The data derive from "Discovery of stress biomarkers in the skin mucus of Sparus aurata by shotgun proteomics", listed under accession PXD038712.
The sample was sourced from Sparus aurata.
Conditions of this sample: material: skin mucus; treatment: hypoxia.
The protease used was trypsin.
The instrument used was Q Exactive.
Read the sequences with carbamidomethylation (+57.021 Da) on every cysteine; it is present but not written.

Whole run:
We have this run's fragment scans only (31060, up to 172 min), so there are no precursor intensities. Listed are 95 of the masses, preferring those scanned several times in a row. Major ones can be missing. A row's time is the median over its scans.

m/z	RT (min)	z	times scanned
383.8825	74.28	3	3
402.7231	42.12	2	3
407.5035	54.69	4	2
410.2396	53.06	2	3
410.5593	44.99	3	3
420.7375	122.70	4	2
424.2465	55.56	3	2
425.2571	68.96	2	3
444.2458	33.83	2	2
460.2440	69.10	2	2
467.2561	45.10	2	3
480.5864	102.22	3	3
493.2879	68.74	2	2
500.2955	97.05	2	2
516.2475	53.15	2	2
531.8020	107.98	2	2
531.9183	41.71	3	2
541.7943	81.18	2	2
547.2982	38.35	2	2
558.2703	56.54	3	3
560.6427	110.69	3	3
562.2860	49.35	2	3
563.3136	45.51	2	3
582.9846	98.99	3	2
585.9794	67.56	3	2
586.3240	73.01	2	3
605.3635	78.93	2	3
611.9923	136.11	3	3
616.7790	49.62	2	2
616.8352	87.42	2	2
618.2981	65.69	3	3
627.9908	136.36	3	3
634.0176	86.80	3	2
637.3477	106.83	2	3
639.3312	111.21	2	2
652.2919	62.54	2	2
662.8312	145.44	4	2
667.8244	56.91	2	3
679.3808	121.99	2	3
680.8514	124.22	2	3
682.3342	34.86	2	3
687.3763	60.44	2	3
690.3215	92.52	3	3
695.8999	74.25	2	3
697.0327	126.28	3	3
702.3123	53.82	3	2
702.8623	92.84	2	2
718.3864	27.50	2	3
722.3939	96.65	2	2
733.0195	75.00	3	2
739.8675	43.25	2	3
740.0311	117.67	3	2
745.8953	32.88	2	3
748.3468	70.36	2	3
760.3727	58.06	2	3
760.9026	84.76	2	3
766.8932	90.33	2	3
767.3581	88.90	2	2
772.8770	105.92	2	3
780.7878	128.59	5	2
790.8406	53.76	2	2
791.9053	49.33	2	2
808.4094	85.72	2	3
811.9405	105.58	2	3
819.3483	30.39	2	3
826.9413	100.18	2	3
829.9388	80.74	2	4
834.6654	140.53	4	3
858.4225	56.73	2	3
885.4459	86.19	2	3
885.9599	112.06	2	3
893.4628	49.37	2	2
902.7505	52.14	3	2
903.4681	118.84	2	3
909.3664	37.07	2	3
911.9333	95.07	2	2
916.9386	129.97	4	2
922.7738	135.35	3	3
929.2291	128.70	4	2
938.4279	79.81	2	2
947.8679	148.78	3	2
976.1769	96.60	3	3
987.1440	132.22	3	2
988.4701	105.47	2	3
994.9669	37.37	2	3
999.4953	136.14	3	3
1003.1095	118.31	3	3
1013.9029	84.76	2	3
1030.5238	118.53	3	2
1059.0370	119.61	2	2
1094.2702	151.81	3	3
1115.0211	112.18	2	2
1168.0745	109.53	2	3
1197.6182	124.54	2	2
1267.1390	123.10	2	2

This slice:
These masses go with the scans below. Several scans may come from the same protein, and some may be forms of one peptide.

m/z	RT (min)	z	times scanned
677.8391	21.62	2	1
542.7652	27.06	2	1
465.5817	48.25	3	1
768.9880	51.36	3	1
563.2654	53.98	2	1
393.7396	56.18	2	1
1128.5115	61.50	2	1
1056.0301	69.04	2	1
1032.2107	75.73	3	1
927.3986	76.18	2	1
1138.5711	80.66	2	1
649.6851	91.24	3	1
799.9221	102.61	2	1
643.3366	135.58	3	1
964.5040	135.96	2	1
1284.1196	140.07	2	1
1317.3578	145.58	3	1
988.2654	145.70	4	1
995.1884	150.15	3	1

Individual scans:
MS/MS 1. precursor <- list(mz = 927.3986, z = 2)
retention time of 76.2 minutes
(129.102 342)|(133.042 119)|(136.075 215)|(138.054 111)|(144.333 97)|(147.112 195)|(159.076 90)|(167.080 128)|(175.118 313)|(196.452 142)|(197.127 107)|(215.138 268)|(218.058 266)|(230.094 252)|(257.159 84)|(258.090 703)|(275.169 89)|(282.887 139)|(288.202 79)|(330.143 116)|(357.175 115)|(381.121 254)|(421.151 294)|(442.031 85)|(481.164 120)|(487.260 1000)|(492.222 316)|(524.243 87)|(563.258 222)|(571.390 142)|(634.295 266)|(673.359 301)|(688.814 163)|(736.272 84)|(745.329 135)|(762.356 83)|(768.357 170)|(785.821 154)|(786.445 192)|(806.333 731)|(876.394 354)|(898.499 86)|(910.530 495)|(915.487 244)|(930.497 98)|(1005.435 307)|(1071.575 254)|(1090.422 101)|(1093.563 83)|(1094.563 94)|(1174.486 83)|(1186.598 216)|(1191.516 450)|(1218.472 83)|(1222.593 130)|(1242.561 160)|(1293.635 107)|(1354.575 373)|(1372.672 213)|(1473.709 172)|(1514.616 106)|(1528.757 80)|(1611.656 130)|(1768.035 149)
Plausible peptides: {"EIPCYWENQAAGCQK": "high, 99%"}
Protein: Zinc finger CCCH-type containing 11A (zc3h11a, A0A671UBU3)
Annotated peaks: y1 = 147.112, y2 = 275.169, y4 = 492.222, y5 = 563.258, y6 = 634.295, y7 = 762.356, y8 = 876.394, y9 = 1005.435, y10 = 1191.516, y11 = 1354.575, y12 = 1514.616, y13 = 1611.656, y13 2+ = 806.333, y1-H2O = 129.102, y2-H2O = 257.159, y7-NH3 = 745.329, y10-NH3 = 1174.486, a2 = 215.138, internal-PCY = 421.151, internal-PCYWE = 736.272, imm(C(cam)) = 133.042, imm(Y) = 136.075

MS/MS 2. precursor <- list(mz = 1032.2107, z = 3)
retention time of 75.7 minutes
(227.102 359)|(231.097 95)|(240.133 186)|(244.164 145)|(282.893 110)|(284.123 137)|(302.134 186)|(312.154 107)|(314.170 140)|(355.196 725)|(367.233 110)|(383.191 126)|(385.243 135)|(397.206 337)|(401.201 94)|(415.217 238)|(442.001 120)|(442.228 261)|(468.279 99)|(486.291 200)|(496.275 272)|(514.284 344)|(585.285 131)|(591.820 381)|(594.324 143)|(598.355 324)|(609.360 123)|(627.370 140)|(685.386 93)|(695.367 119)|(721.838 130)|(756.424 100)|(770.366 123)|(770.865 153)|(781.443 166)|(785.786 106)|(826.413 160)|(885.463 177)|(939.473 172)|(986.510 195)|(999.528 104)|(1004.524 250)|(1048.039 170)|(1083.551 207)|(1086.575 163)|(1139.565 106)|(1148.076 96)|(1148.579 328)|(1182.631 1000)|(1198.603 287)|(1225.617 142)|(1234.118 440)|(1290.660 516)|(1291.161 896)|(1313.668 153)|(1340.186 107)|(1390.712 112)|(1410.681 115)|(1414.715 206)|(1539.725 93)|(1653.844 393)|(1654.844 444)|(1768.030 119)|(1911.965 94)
Plausible peptides: {"LAETVLATEASPEKPAATMPVTEASPEKPK as its M+1 isotope": "high, 99%"}
Protein: 2',3'-cyclic-nucleotide 3'-phosphodiesterase (cnp, A0A671XM69)
Annotated peaks: y2 = 244.164, y5 = 598.355, y6 = 685.386, y7 = 756.424, y8 = 885.463, y9 = 986.510, y11 = 1182.631, y11 2+ = 591.820, y12 = 1313.668, y13 = 1414.715, y16 = 1653.844, y19 2+ = 1004.524, y20 2+ = 1048.039, y21 2+ = 1083.551, y22 2+ = 1148.076, y23 2+ = 1198.603, y24 2+ = 1234.118, y25 2+ = 1290.660, y26 2+ = 1340.186, y27 2+ = 1390.712, b3 = 314.170, b4 = 415.217, b5 = 514.284, b6 = 627.370, b10 = 999.528, b11 = 1086.575, b19 = 1911.965, y22-NH3 2+ = 1139.565, y24-NH3 2+ = 1225.617, b4-H2O = 397.206, b5-H2O = 496.275, b6-H2O = 609.360, b8-H2O = 781.443, a5 = 486.291, internal-PE = 227.102, internal-ET = 231.097, internal-PAA = 240.133, internal-AET-H2O = 284.123, internal-AET = 302.134, internal-PEK = 355.196, internal-TVLA = 385.243, internal-AETV = 401.201, internal-SPEK = 442.228, internal-PVTEAS = 585.285, internal-PEKPAA = 594.324, y22 2+ iso1 = 1148.579, y25 2+ iso1 = 1291.161, y16 iso1 = 1654.844

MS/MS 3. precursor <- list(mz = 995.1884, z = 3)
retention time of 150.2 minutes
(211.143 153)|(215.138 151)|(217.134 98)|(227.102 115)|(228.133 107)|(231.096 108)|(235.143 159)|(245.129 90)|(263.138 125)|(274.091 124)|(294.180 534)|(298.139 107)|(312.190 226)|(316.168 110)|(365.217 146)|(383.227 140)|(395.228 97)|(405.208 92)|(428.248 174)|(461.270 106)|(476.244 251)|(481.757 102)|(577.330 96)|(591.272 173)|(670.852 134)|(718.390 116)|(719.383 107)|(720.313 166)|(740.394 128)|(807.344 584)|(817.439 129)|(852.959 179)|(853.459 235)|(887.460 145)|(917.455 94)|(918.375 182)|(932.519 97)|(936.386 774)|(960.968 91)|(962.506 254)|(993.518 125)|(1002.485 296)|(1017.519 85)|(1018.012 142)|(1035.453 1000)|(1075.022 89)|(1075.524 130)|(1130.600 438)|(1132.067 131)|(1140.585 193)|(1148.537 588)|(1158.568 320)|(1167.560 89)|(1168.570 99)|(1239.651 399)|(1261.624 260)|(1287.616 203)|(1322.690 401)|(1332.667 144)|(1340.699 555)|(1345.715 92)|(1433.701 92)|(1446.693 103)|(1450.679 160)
Plausible peptides: {"IMALAVEHQFVTPLTALLVESEDATER": "high, 99%"}
Protein: Inter-alpha-trypsin inhibitor heavy chain 2 (ITIH2, A0A671XUQ4)
Annotated peaks: y3 = 405.208, y4 = 476.244, y5 = 591.272, y6 = 720.313, y7 = 807.344, y8 = 936.386, y9 = 1035.453, y10 = 1148.537, y11 = 1261.624, y12 = 1332.667, y13 = 1433.701, b2 = 245.129, b3 = 316.168, b9 = 993.518, b10 = 1140.585, b11 = 1239.651, b12 = 1340.699, b12 2+ = 670.852, b13 2+ = 719.383, y8-H2O = 918.375, b12-H2O = 1322.690, b15-H2O 2+ = 817.439, b16-H2O 2+ = 852.959, a2 = 217.134, internal-PL = 211.143, internal-LT = 215.138, internal-TE = 231.096, internal-TPL-H2O = 294.180, internal-TPL = 312.190, internal-PLTA = 383.227, b16-H2O 2+ iso1 = 853.459

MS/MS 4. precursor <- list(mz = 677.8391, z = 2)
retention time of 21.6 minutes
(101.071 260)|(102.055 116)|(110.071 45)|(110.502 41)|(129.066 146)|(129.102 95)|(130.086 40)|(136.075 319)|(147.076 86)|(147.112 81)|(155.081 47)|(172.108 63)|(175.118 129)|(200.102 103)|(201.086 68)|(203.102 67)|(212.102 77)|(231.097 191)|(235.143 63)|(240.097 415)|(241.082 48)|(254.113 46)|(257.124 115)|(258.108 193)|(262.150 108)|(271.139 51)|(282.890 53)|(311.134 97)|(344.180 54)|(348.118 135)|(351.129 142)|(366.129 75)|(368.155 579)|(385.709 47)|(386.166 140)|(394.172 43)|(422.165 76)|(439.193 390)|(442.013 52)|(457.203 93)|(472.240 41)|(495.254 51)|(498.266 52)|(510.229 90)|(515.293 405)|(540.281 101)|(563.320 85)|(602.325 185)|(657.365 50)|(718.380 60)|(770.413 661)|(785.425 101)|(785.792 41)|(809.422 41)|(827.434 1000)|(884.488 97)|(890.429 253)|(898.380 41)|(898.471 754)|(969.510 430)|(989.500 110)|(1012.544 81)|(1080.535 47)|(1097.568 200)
Plausible peptides: {"QAEQAYTPPPPR": "medium, 65%", "anything else": "very low, 35%"}
Protein: LIM zinc-binding domain-containing protein (trip6, A0A671W8S3), if the peptide is right
Annotated peaks: y1 = 175.118, y5 = 563.320, y7 = 827.434, y8 = 898.471, b2 = 200.102, b4 = 457.203, y7-H2O = 809.422, b3-H2O = 311.134, b4-H2O = 439.193, b5-H2O = 510.229, a1 = 101.071, a2 = 172.108, imm(E) = 102.055, imm(Y) = 136.075

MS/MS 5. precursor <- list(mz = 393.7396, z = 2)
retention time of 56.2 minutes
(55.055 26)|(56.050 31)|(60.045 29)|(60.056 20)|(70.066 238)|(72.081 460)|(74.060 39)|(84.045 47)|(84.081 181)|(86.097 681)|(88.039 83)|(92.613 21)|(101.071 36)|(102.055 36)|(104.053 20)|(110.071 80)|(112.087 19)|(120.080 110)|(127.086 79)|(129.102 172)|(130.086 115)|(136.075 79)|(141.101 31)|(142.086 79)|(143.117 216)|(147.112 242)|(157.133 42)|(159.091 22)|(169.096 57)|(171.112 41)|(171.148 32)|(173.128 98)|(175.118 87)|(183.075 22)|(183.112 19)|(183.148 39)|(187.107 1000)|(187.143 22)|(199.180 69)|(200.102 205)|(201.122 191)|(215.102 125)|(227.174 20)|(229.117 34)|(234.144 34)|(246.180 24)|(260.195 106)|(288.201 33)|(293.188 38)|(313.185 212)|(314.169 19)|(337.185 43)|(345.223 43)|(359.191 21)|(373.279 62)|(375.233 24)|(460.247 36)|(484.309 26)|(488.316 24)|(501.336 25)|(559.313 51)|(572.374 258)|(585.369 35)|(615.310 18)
Plausible peptides: {"DVAQLIK": "fairly high, 90%", "DVAQILK": "very low, 5%"}
I/L variants: identical fragment masses.
Protein: 2',3'-cyclic-nucleotide 3'-phosphodiesterase (cnp, A0A671XM69)
Annotated peaks for the leading candidate: y1 = 147.112, y2 = 260.195, y3 = 373.279, y4 = 501.336, y5 = 572.374, b2 = 215.102, y1-H2O = 129.102, y1-NH3 = 130.086, y4-NH3 = 484.309, a1 = 88.039, a2 = 187.107, internal-VA-CO = 143.117, internal-VA = 171.112, internal-LI-CO = 199.180, internal-AQ = 200.102, internal-LI = 227.174, internal-AQL = 313.185, imm(V) = 72.081, imm(Q-NH3) = 84.045, imm(K-NH3) = 84.081, imm(L/I) = 86.097, imm(Q) = 101.071

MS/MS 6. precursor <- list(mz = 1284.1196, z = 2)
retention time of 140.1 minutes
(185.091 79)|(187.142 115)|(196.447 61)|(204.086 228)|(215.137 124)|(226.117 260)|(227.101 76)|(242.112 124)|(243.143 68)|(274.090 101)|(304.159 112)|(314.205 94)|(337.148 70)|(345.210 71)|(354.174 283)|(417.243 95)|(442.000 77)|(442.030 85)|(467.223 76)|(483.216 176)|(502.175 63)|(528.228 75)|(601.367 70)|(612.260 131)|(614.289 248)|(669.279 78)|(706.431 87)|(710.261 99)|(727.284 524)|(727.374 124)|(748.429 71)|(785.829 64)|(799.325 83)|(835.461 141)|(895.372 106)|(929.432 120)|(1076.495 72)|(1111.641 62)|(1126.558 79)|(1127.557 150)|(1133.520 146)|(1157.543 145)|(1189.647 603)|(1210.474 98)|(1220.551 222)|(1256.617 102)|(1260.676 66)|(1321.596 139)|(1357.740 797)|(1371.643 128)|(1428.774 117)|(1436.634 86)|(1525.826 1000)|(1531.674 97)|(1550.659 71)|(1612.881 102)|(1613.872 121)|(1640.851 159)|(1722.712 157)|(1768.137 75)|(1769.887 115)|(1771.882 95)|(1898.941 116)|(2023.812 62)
Plausible peptides: {"DAEPQQEEDPAPAPGSLSFALLER": "high, 99%"}
Protein: 2',3'-cyclic-nucleotide 3'-phosphodiesterase (cnp, A0A671XM69)
Annotated peaks: y2 = 304.159, y3 = 417.243, y5 = 601.367, y6 = 748.429, y7 = 835.461, y11 = 1189.647, y12 = 1260.676, y13 = 1357.740, y14 = 1428.774, y15 = 1525.826, y16 = 1640.851, y17 = 1769.887, y18 = 1898.941, y21 2+ = 1126.558, b6 = 669.279, b11 = 1210.474, internal-APG = 226.117, internal-PGS = 242.112, internal-PQQ = 354.174, internal-EPQQ = 483.216, internal-QEED = 502.175, internal-PQQEE = 612.260, internal-PQQEED = 727.284

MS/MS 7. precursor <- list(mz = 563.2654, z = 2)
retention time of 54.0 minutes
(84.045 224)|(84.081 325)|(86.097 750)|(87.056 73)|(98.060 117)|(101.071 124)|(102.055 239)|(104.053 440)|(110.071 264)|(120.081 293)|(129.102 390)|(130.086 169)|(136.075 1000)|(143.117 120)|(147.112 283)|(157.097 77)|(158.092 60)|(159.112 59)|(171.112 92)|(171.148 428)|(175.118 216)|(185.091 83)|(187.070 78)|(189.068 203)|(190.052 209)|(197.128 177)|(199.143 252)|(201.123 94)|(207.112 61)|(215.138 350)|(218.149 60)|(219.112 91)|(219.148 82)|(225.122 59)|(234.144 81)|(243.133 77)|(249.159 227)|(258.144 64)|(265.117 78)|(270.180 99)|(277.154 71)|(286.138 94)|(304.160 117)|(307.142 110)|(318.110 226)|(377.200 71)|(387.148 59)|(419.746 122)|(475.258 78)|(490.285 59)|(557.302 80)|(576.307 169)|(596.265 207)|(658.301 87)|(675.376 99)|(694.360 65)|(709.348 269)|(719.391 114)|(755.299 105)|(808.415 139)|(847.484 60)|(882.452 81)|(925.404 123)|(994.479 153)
Plausible peptides: {"MGEVLYEER": "high, 99%"}
Protein: Heme-binding protein soul4 (soul4, A0A671TFH8)
Annotated peaks: y1 = 175.118, y2 = 304.160, y4 = 596.265, y5 = 709.348, y6 = 808.415, y8 = 994.479, b2 = 189.068, b3 = 318.110, y1-NH3 = 158.092, internal-GEV = 286.138, imm(E-H2O) = 84.045, imm(L/I) = 86.097, imm(E) = 102.055, imm(M) = 104.053, imm(Y) = 136.075

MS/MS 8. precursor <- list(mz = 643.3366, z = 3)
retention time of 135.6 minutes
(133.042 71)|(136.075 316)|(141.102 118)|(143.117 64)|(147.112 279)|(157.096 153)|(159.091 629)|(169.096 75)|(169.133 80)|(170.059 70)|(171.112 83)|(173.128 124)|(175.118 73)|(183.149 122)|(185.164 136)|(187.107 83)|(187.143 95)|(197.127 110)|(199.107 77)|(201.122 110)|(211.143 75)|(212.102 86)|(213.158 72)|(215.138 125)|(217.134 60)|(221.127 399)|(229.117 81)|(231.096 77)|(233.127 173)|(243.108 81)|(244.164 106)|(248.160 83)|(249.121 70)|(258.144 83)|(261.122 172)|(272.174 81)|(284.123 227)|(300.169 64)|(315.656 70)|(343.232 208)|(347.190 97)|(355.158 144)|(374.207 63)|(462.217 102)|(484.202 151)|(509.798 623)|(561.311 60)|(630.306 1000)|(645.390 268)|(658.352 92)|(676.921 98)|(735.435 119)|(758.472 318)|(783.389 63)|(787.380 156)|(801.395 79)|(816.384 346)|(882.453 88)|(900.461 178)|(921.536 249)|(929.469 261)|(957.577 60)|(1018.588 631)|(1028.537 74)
Plausible peptides: {"VSLTEEQLVLWPADAEK": "high, 99%"}
Protein: 2',3'-cyclic-nucleotide 3'-phosphodiesterase (cnp, A0A671XM69)
Annotated peaks: y1 = 147.112, y3 = 347.190, y4 = 462.217, y6 = 630.306, y6 2+ = 315.656, y7 = 816.384, y8 = 929.469, y9 = 1028.537, b2 = 187.107, b7 = 787.380, b8 = 900.461, y2-H2O = 258.144, b2-H2O = 169.096, b8-H2O = 882.453, internal-PAD = 284.123, internal-PADA = 355.158, internal-PADAE = 484.202, imm(W) = 159.091

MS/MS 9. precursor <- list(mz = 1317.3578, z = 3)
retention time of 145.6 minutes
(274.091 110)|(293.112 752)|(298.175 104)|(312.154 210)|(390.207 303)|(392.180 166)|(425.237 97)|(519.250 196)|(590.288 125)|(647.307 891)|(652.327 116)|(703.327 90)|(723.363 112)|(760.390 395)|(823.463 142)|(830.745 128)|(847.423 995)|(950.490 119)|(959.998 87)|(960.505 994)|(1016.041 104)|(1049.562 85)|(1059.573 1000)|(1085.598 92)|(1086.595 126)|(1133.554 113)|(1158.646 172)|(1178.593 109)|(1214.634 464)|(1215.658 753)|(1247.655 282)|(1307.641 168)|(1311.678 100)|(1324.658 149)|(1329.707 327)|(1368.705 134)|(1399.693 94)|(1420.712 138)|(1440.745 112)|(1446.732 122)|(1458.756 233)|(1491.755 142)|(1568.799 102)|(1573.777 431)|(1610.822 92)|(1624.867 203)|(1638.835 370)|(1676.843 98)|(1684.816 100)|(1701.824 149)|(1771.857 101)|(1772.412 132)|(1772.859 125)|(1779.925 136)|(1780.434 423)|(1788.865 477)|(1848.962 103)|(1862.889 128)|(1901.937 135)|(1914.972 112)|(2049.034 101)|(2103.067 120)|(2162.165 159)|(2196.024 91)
Plausible peptides: {"YEVPDVLIREPPTEPLSLLSQDENGVVLSLGAESQR": "high, 99%"}
Protein: Neutral alpha-glucosidase AB (GANAB, A0A671WPC5)
Annotated peaks: y3 = 390.207, y4 = 519.250, y5 = 590.288, y6 = 647.307, y7 = 760.390, y8 = 847.423, y9 = 960.505, y10 = 1059.573, y11 = 1158.646, y12 = 1215.658, y13 = 1329.707, y14 = 1458.756, y15 = 1573.777, y16 = 1701.824, y17 = 1788.865, y18 = 1901.937, y26 2+ = 1368.705, y33 2+ = 1779.925, b2 = 293.112, b3 = 392.180, b6 = 703.327, b9 = 1085.598, b10 = 1214.634, b11 = 1311.678, b14 = 1638.835, b16 = 1848.962, b19 = 2162.165, y14-H2O = 1440.745, y16-NH3 = 1684.816, y17-NH3 = 1771.857, b17-NH3 2+ = 959.998, b18-H2O 2+ = 1016.041, b33-NH3 2+ = 1772.412, internal-PLS = 298.175, internal-VPD = 312.154, internal-PDVL = 425.237, y17-NH3 iso1 = 1772.859, y33 2+ iso1 = 1780.434

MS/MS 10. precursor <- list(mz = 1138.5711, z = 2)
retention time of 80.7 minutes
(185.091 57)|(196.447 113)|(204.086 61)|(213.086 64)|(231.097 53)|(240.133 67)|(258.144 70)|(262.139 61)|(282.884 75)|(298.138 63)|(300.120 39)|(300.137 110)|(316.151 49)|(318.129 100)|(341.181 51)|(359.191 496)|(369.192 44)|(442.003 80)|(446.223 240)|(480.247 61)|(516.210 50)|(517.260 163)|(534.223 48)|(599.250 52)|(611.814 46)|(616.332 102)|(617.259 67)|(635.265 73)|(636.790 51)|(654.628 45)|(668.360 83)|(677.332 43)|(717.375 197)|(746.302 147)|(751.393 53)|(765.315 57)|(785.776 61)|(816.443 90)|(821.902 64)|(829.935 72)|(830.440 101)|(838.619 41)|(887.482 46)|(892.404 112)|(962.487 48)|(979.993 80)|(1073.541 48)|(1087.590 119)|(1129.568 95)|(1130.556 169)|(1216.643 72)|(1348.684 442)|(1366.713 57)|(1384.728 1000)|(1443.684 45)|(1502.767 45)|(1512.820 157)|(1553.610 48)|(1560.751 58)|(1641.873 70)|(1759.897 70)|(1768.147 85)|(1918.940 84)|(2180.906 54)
Plausible peptides: {"MSVTDTEKPAETVAVTVASPDK": "high, 99%"}
Protein: 2',3'-cyclic-nucleotide 3'-phosphodiesterase (cnp, A0A671XM69)
Annotated peaks: y2 = 262.139, y3 = 359.191, y4 = 446.223, y5 = 517.260, y6 = 616.332, y7 = 717.375, y8 = 816.443, y9 = 887.482, y11 = 1087.590, y12 = 1216.643, y14 = 1384.728, y15 = 1512.820, y16 = 1641.873, y19 2+ = 979.993, b5 = 534.223, b6 = 635.265, b8 = 892.404, y3-H2O = 341.181, y14-H2O = 1366.713, b3-H2O = 300.137, b5-H2O = 516.210, b6-H2O = 617.259, b7-H2O = 746.302, b12-H2O 2+ = 636.790, b16-H2O 2+ = 821.902, parent-H2O 2+ = 1129.568, internal-SP = 185.091, internal-PD = 213.086, internal-TE = 231.097, internal-EK-H2O = 240.133, internal-EK = 258.144, internal-PAE = 298.138, internal-SPD = 300.120, internal-VTD = 316.151, internal-TDT = 318.129

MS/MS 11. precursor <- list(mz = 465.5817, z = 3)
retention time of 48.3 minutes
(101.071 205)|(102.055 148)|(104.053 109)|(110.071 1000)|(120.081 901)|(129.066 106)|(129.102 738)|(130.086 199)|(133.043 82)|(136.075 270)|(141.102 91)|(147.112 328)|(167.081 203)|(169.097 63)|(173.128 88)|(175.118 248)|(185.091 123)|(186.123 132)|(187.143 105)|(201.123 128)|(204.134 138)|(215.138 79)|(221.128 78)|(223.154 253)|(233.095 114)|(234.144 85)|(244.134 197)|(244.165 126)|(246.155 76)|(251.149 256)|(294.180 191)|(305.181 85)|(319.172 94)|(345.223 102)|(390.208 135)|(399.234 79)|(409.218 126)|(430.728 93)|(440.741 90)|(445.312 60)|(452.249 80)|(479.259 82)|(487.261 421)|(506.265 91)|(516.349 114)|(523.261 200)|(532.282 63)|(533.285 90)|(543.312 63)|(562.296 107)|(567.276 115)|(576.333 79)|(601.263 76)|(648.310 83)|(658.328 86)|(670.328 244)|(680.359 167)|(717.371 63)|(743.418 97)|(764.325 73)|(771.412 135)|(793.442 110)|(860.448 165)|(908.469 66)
Plausible peptides: {"LSDRWIHPASGR": "high, 99%"}
Protein: GTP:AMP phosphotransferase AK3, mitochondrial (AK4, A0A671VDT3)
Annotated peaks: y1 = 175.118, y3 = 319.172, y4 = 390.208, y5 = 487.261, y5 2+ = 244.134, b2 = 201.123, b5 = 658.328, b6 = 771.412, b7 = 908.469, a2 = 173.128, a6 = 743.418, imm(H) = 110.071

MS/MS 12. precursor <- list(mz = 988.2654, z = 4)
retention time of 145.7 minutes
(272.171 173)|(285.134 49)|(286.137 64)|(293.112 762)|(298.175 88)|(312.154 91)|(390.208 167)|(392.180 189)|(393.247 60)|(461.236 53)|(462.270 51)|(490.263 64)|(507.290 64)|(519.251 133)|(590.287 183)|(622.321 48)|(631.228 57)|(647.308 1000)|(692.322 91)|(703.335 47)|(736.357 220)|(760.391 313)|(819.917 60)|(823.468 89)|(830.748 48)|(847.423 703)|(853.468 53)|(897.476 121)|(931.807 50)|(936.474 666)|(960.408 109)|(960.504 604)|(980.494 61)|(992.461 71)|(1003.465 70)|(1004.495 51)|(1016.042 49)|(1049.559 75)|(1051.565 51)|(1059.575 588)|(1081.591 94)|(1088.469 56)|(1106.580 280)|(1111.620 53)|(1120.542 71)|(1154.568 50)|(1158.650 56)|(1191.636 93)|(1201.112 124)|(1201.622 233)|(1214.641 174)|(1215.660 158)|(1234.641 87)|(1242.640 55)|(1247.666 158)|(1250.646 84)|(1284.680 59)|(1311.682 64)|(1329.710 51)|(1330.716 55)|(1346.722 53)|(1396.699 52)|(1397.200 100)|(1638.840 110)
The same neutral mass as scan 9, at another charge and at about the same time. Shared peaks include that scan's y6, y7, y8, y9, y10, y11, y12 and y13.
Plausible peptides: {"YEVPDVLIREPPTEPLSLLSQDENGVVLSLGAESQR": "high, 99%"}
Protein: Neutral alpha-glucosidase AB (GANAB, A0A671WPC5)
Annotated peaks: y3 = 390.208, y4 = 519.251, y5 = 590.287, y6 = 647.308, y7 = 760.391, y8 = 847.423, y9 = 960.504, y10 = 1059.575, y11 = 1158.650, y12 = 1215.660, y13 = 1329.710, b2 = 293.112, b3 = 392.180, b6 = 703.335, b10 = 1214.641, b11 = 1311.682, b14 = 1638.840, b14 2+ = 819.917, b19 2+ = 1081.591, b25 2+ = 1396.699, b18-H2O 2+ = 1016.042, internal-PLS = 298.175, internal-VPD = 312.154, y13 iso1 = 1330.716, b25 2+ iso1 = 1397.200

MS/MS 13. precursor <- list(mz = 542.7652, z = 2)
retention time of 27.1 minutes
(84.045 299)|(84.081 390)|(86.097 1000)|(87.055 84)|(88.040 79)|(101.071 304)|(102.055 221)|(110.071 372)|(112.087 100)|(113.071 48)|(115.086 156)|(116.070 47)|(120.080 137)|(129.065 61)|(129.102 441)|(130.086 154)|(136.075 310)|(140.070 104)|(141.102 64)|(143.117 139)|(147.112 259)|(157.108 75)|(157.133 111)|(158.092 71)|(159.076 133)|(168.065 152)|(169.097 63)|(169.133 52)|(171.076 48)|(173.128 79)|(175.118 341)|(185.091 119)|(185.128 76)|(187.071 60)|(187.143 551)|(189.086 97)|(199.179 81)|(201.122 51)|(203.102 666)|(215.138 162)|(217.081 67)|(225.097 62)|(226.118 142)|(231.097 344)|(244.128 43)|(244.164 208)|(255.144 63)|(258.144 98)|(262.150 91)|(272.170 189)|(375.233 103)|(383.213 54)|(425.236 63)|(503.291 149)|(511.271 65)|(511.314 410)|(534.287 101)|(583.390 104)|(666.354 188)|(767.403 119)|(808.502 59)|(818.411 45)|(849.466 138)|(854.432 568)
Plausible peptides: {"TESTYQLSR": "high, 99%"}
Protein: Syntaxin binding protein 2 (STXBP2, A0A671X9Q9)
Annotated peaks: y1 = 175.118, y2 = 262.150, y3 = 375.233, y4 = 503.291, y5 = 666.354, y6 = 767.403, y7 = 854.432, b2 = 231.097, y1-H2O = 157.108, y1-NH3 = 158.092, a2 = 203.102, imm(E-H2O) = 84.045, imm(L/I) = 86.097, imm(Q) = 101.071, imm(E) = 102.055, imm(R-NH3) = 112.087, imm(Y) = 136.075

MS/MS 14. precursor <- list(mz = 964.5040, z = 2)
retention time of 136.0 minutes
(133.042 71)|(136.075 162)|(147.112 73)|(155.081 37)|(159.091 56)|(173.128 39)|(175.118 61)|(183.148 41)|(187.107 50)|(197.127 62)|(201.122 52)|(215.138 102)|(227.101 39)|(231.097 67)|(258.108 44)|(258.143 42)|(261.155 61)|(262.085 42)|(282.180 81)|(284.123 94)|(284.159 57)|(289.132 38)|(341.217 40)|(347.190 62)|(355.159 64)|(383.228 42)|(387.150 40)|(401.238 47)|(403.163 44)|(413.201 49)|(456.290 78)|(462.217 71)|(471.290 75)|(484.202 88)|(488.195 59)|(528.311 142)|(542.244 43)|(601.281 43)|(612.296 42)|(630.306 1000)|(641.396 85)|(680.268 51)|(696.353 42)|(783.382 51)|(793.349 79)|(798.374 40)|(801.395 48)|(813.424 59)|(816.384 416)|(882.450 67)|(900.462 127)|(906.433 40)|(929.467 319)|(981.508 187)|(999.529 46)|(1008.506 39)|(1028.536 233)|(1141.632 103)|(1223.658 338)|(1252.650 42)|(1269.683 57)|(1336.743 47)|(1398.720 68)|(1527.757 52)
The same neutral mass as scan 8, at another charge and at about the same time. The peaks in common include that scan's b8, y1, y3, y4, y6, y7, y8 and y9.
Plausible peptides: {"VSLTEEQLVLWPADAEK": "high, 99%"}
Protein: 2',3'-cyclic-nucleotide 3'-phosphodiesterase (cnp, A0A671XM69)
Annotated peaks: y1 = 147.112, y3 = 347.190, y4 = 462.217, y6 = 630.306, y7 = 816.384, y8 = 929.467, y9 = 1028.536, y11 = 1269.683, y12 = 1398.720, y13 = 1527.757, b2 = 187.107, b4 = 401.238, b8 = 900.462, b9 = 999.529, y2-H2O = 258.143, y6-H2O = 612.296, y7-H2O = 798.374, y11-NH3 = 1252.650, b3-H2O = 282.180, b4-H2O = 383.228, b8-H2O = 882.450, internal-SL-CO = 173.128, internal-LT-H2O = 197.127, internal-SL = 201.122, internal-LT = 215.138, internal-TE = 231.097, internal-EQ = 258.108, internal-PAD = 284.123, internal-QLV = 341.217, internal-PADA = 355.159, internal-EEQ = 387.150, internal-PADAE = 484.202, internal-TEEQ = 488.195, imm(W) = 159.091

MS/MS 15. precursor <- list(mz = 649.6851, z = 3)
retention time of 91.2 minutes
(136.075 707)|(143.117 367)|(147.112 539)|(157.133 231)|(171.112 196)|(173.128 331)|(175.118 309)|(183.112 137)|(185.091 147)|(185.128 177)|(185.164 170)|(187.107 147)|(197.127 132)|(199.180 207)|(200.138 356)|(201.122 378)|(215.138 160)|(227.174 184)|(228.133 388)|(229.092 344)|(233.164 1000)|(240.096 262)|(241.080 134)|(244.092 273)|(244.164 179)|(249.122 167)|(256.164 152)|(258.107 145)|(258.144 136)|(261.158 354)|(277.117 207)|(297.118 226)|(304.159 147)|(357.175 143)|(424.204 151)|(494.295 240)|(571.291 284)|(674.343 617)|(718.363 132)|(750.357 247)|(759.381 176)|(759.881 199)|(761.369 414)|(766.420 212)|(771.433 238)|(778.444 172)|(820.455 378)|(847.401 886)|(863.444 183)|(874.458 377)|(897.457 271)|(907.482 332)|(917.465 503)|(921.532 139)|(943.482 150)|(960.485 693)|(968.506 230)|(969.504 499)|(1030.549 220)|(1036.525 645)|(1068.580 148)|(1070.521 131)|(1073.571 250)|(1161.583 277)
Plausible peptides: {"RASGQAFELILSPSASNAK": "fairly high, 90%"}
Protein: Stathmin (STMN1, A0A671W6H9)
Annotated peaks: y1 = 147.112, y7 = 674.343, y8 = 761.369, y9 = 874.458, b6 = 571.291, b7 = 718.363, b8 = 847.401, b8 2+ = 424.204, b9 = 960.485, b10 = 1073.571, y2-H2O = 200.138, y2-NH3 = 201.122

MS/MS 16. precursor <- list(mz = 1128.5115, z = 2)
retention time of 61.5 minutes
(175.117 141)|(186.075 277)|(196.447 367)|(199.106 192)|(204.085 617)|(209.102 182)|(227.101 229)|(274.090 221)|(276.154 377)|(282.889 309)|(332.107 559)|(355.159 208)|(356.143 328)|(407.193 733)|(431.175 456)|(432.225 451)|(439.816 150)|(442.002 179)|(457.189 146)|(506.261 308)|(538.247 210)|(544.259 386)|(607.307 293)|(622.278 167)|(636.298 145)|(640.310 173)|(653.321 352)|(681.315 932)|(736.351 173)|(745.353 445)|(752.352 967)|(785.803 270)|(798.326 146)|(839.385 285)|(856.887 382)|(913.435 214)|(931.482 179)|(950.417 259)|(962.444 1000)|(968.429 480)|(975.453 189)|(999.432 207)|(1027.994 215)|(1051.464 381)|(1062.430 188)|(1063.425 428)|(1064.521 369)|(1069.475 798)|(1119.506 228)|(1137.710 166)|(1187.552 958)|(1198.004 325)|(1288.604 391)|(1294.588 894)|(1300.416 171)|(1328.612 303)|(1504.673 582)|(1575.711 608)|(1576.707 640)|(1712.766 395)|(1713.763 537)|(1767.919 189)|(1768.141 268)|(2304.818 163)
Plausible peptides: {"SDEVLHASETPQPEETVMEK": "fairly high, 90%"}
Protein: 2',3'-cyclic-nucleotide 3'-phosphodiesterase (cnp, A0A671XM69)
Annotated peaks: y2 = 276.154, y3 = 407.193, y4 = 506.261, y5 = 607.307, y6 = 736.351, y8 = 962.444, y10 = 1187.552, y11 = 1288.604, y13 = 1504.673, y14 = 1575.711, y15 = 1712.766, y15 2+ = 856.887, y16 2+ = 913.435, b3 = 332.107, b4 = 431.175, b5 = 544.259, b6 = 681.315, b7 = 752.352, b8 = 839.385, b9 = 968.429, b10 = 1069.475, b12 = 1294.588, y11-NH3 2+ = 636.298, b9-H2O = 950.417, b10-H2O = 1051.464, a6 = 653.321, parent-H2O 2+ = 1119.506, internal-TP = 199.106, internal-HA = 209.102, internal-PE = 227.101, internal-QPE = 355.159, internal-PEE = 356.143, internal-PEET = 457.189, y14 iso1 = 1576.707, y15 iso1 = 1713.763

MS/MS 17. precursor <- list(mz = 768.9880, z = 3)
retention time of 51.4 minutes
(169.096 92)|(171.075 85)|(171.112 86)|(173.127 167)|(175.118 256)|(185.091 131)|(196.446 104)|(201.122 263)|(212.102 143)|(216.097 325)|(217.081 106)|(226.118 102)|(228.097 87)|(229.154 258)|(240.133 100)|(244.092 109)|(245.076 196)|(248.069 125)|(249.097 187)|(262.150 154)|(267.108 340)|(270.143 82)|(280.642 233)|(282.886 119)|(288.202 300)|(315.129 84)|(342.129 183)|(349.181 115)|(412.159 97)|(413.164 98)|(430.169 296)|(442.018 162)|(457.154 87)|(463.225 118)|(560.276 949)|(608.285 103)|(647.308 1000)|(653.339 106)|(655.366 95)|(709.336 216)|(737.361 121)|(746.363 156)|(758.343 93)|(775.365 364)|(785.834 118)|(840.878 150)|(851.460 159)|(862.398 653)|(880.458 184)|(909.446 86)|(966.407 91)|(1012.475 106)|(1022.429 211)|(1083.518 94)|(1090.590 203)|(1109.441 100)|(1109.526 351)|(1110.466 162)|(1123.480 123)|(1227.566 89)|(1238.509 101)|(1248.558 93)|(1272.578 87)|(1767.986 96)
Plausible peptides: {"LSSSAFEDETESCSQSPNSSR": "high, 99%"}
Protein: Zinc finger CCCH-type containing 11A (zc3h11a, A0A671UBU3)
Annotated peaks: y1 = 175.118, y2 = 262.150, y3 = 349.181, y4 = 463.225, y5 = 560.276, y5 2+ = 280.642, y6 = 647.308, y7 = 775.365, y8 = 862.398, y9 = 1022.429, y11 = 1238.509, b2 = 201.122, b9 = 966.407, y7-NH3 = 758.343, b3-H2O = 270.143, a2 = 173.127, internal-SP = 185.091, internal-PN = 212.102, internal-SQ = 216.097, internal-ES = 217.081, internal-ED = 245.076, internal-SC = 248.069

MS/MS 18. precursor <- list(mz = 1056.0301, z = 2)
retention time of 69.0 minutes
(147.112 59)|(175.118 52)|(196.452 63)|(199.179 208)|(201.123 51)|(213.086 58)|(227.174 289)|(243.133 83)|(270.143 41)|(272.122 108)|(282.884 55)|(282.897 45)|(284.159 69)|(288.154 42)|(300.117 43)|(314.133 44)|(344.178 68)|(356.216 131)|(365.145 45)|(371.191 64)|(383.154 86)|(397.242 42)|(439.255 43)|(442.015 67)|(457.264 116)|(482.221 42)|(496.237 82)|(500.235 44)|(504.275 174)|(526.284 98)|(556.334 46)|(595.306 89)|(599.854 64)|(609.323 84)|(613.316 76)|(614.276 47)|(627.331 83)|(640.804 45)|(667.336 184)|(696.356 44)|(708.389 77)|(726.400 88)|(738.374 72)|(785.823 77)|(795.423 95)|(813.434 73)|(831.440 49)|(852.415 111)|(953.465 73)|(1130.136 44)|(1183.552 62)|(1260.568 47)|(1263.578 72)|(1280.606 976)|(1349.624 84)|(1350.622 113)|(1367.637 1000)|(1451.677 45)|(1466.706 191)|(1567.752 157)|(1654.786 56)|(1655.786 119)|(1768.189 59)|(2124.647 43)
Plausible peptides: {"LLETSTVSPETTNAYGNSVK": "high, 99%"}
Protein: Zinc finger CCCH-type containing 11A (zc3h11a, A0A671UBU3)
Annotated peaks: y1 = 147.112, y5 = 504.275, y6 = 667.336, y7 = 738.374, y8 = 852.415, y9 = 953.465, y11 = 1183.552, y12 = 1280.606, y12 2+ = 640.804, y13 = 1367.637, y14 = 1466.706, y15 = 1567.752, y16 = 1654.786, b2 = 227.174, b3 = 356.216, b4 = 457.264, b8 = 831.440, y12-NH3 = 1263.578, y13-H2O = 1349.624, b4-H2O = 439.255, b5-H2O = 526.284, b6-H2O = 627.331, b7-H2O = 726.400, b8-H2O = 813.434, a2 = 199.179, internal-TV = 201.123, internal-LE = 243.133, internal-STV-H2O = 270.143, internal-VSP = 284.159, internal-STV = 288.154, internal-SPE = 314.133, internal-LET = 344.178, internal-PETTNA = 614.276, y13-H2O iso1 = 1350.622

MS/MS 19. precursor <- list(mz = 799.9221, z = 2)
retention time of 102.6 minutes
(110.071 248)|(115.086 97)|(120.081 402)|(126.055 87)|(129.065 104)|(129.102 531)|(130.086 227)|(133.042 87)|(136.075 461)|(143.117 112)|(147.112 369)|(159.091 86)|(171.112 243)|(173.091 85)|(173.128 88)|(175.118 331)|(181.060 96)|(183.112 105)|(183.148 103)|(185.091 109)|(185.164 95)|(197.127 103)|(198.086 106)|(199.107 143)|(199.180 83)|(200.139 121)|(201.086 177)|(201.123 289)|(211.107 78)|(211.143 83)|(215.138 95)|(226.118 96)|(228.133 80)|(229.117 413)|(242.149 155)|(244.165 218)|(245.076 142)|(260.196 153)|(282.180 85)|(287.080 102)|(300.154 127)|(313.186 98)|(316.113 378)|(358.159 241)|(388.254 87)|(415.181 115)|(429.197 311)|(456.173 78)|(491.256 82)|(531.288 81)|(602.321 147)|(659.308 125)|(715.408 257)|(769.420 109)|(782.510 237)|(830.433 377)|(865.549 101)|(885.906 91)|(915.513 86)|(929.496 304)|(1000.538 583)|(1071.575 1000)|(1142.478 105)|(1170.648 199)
Plausible peptides: {"LDEAVAAVDLAQVER": "high, 99%"}
Protein: Conserved oligomeric Golgi complex subunit 4 (COG4, A0A671UC72)
Annotated peaks: y1 = 175.118, y4 = 531.288, y5 = 602.321, y6 = 715.408, y7 = 830.433, y8 = 929.496, y9 = 1000.538, y10 = 1071.575, y11 = 1170.648, b2 = 229.117, b3 = 358.159, b4 = 429.197, b2-H2O = 211.107, a2 = 201.123, internal-AVA = 242.149, internal-EAV = 300.154, internal-LAQ = 313.186, internal-DEA = 316.113, internal-DEAV = 415.181

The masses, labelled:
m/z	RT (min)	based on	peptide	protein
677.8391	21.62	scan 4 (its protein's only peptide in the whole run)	QAEQAYTPPPPR (uncertain)	trip6, if the peptide is right (rests on one peptide)
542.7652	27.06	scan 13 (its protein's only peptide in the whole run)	TESTYQLSR	STXBP2 (rests on one peptide)
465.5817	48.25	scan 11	LSDRWIHPASGR	AK4
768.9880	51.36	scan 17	LSSSAFEDETESCSQSPNSSR	zc3h11a
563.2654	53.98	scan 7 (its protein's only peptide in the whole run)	MGEVLYEER	soul4 (rests on one peptide)
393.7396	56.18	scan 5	DVAQLIK	cnp
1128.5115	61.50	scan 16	SDEVLHASETPQPEETVMEK	cnp
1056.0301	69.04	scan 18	LLETSTVSPETTNAYGNSVK	zc3h11a
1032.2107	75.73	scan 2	LAETVLATEASPEKPAATMPVTEASPEKPK as its M+1 isotope	cnp
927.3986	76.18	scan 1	EIPCYWENQAAGCQK	zc3h11a
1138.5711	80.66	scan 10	MSVTDTEKPAETVAVTVASPDK	cnp
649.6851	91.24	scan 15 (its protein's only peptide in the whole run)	RASGQAFELILSPSASNAK	STMN1 (rests on one peptide)
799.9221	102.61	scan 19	LDEAVAAVDLAQVER	COG4
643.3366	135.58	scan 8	VSLTEEQLVLWPADAEK	cnp
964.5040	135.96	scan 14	VSLTEEQLVLWPADAEK	cnp
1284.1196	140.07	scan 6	DAEPQQEEDPAPAPGSLSFALLER	cnp
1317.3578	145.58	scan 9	YEVPDVLIREPPTEPLSLLSQDENGVVLSLGAESQR	GANAB
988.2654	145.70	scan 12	YEVPDVLIREPPTEPLSLLSQDENGVVLSLGAESQR	GANAB
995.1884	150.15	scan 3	IMALAVEHQFVTPLTALLVESEDATER	ITIH2

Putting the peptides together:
- Scans 1, 17 and 18: 3 peptides of Zinc finger CCCH-type containing 11A (zc3h11a, A0A671UBU3). These scans cover residues 95-109, 541-560 and 668-688 of its 930 residues.
- Scans 2, 5, 6, 8, 10, 14 and 16: 6 peptides of 2',3'-cyclic-nucleotide 3'-phosphodiesterase (cnp, A0A671XM69). These scans cover residues 6-25, 214-235, 250-279, 330-353, 473-479 and 612-628 of its 734 residues.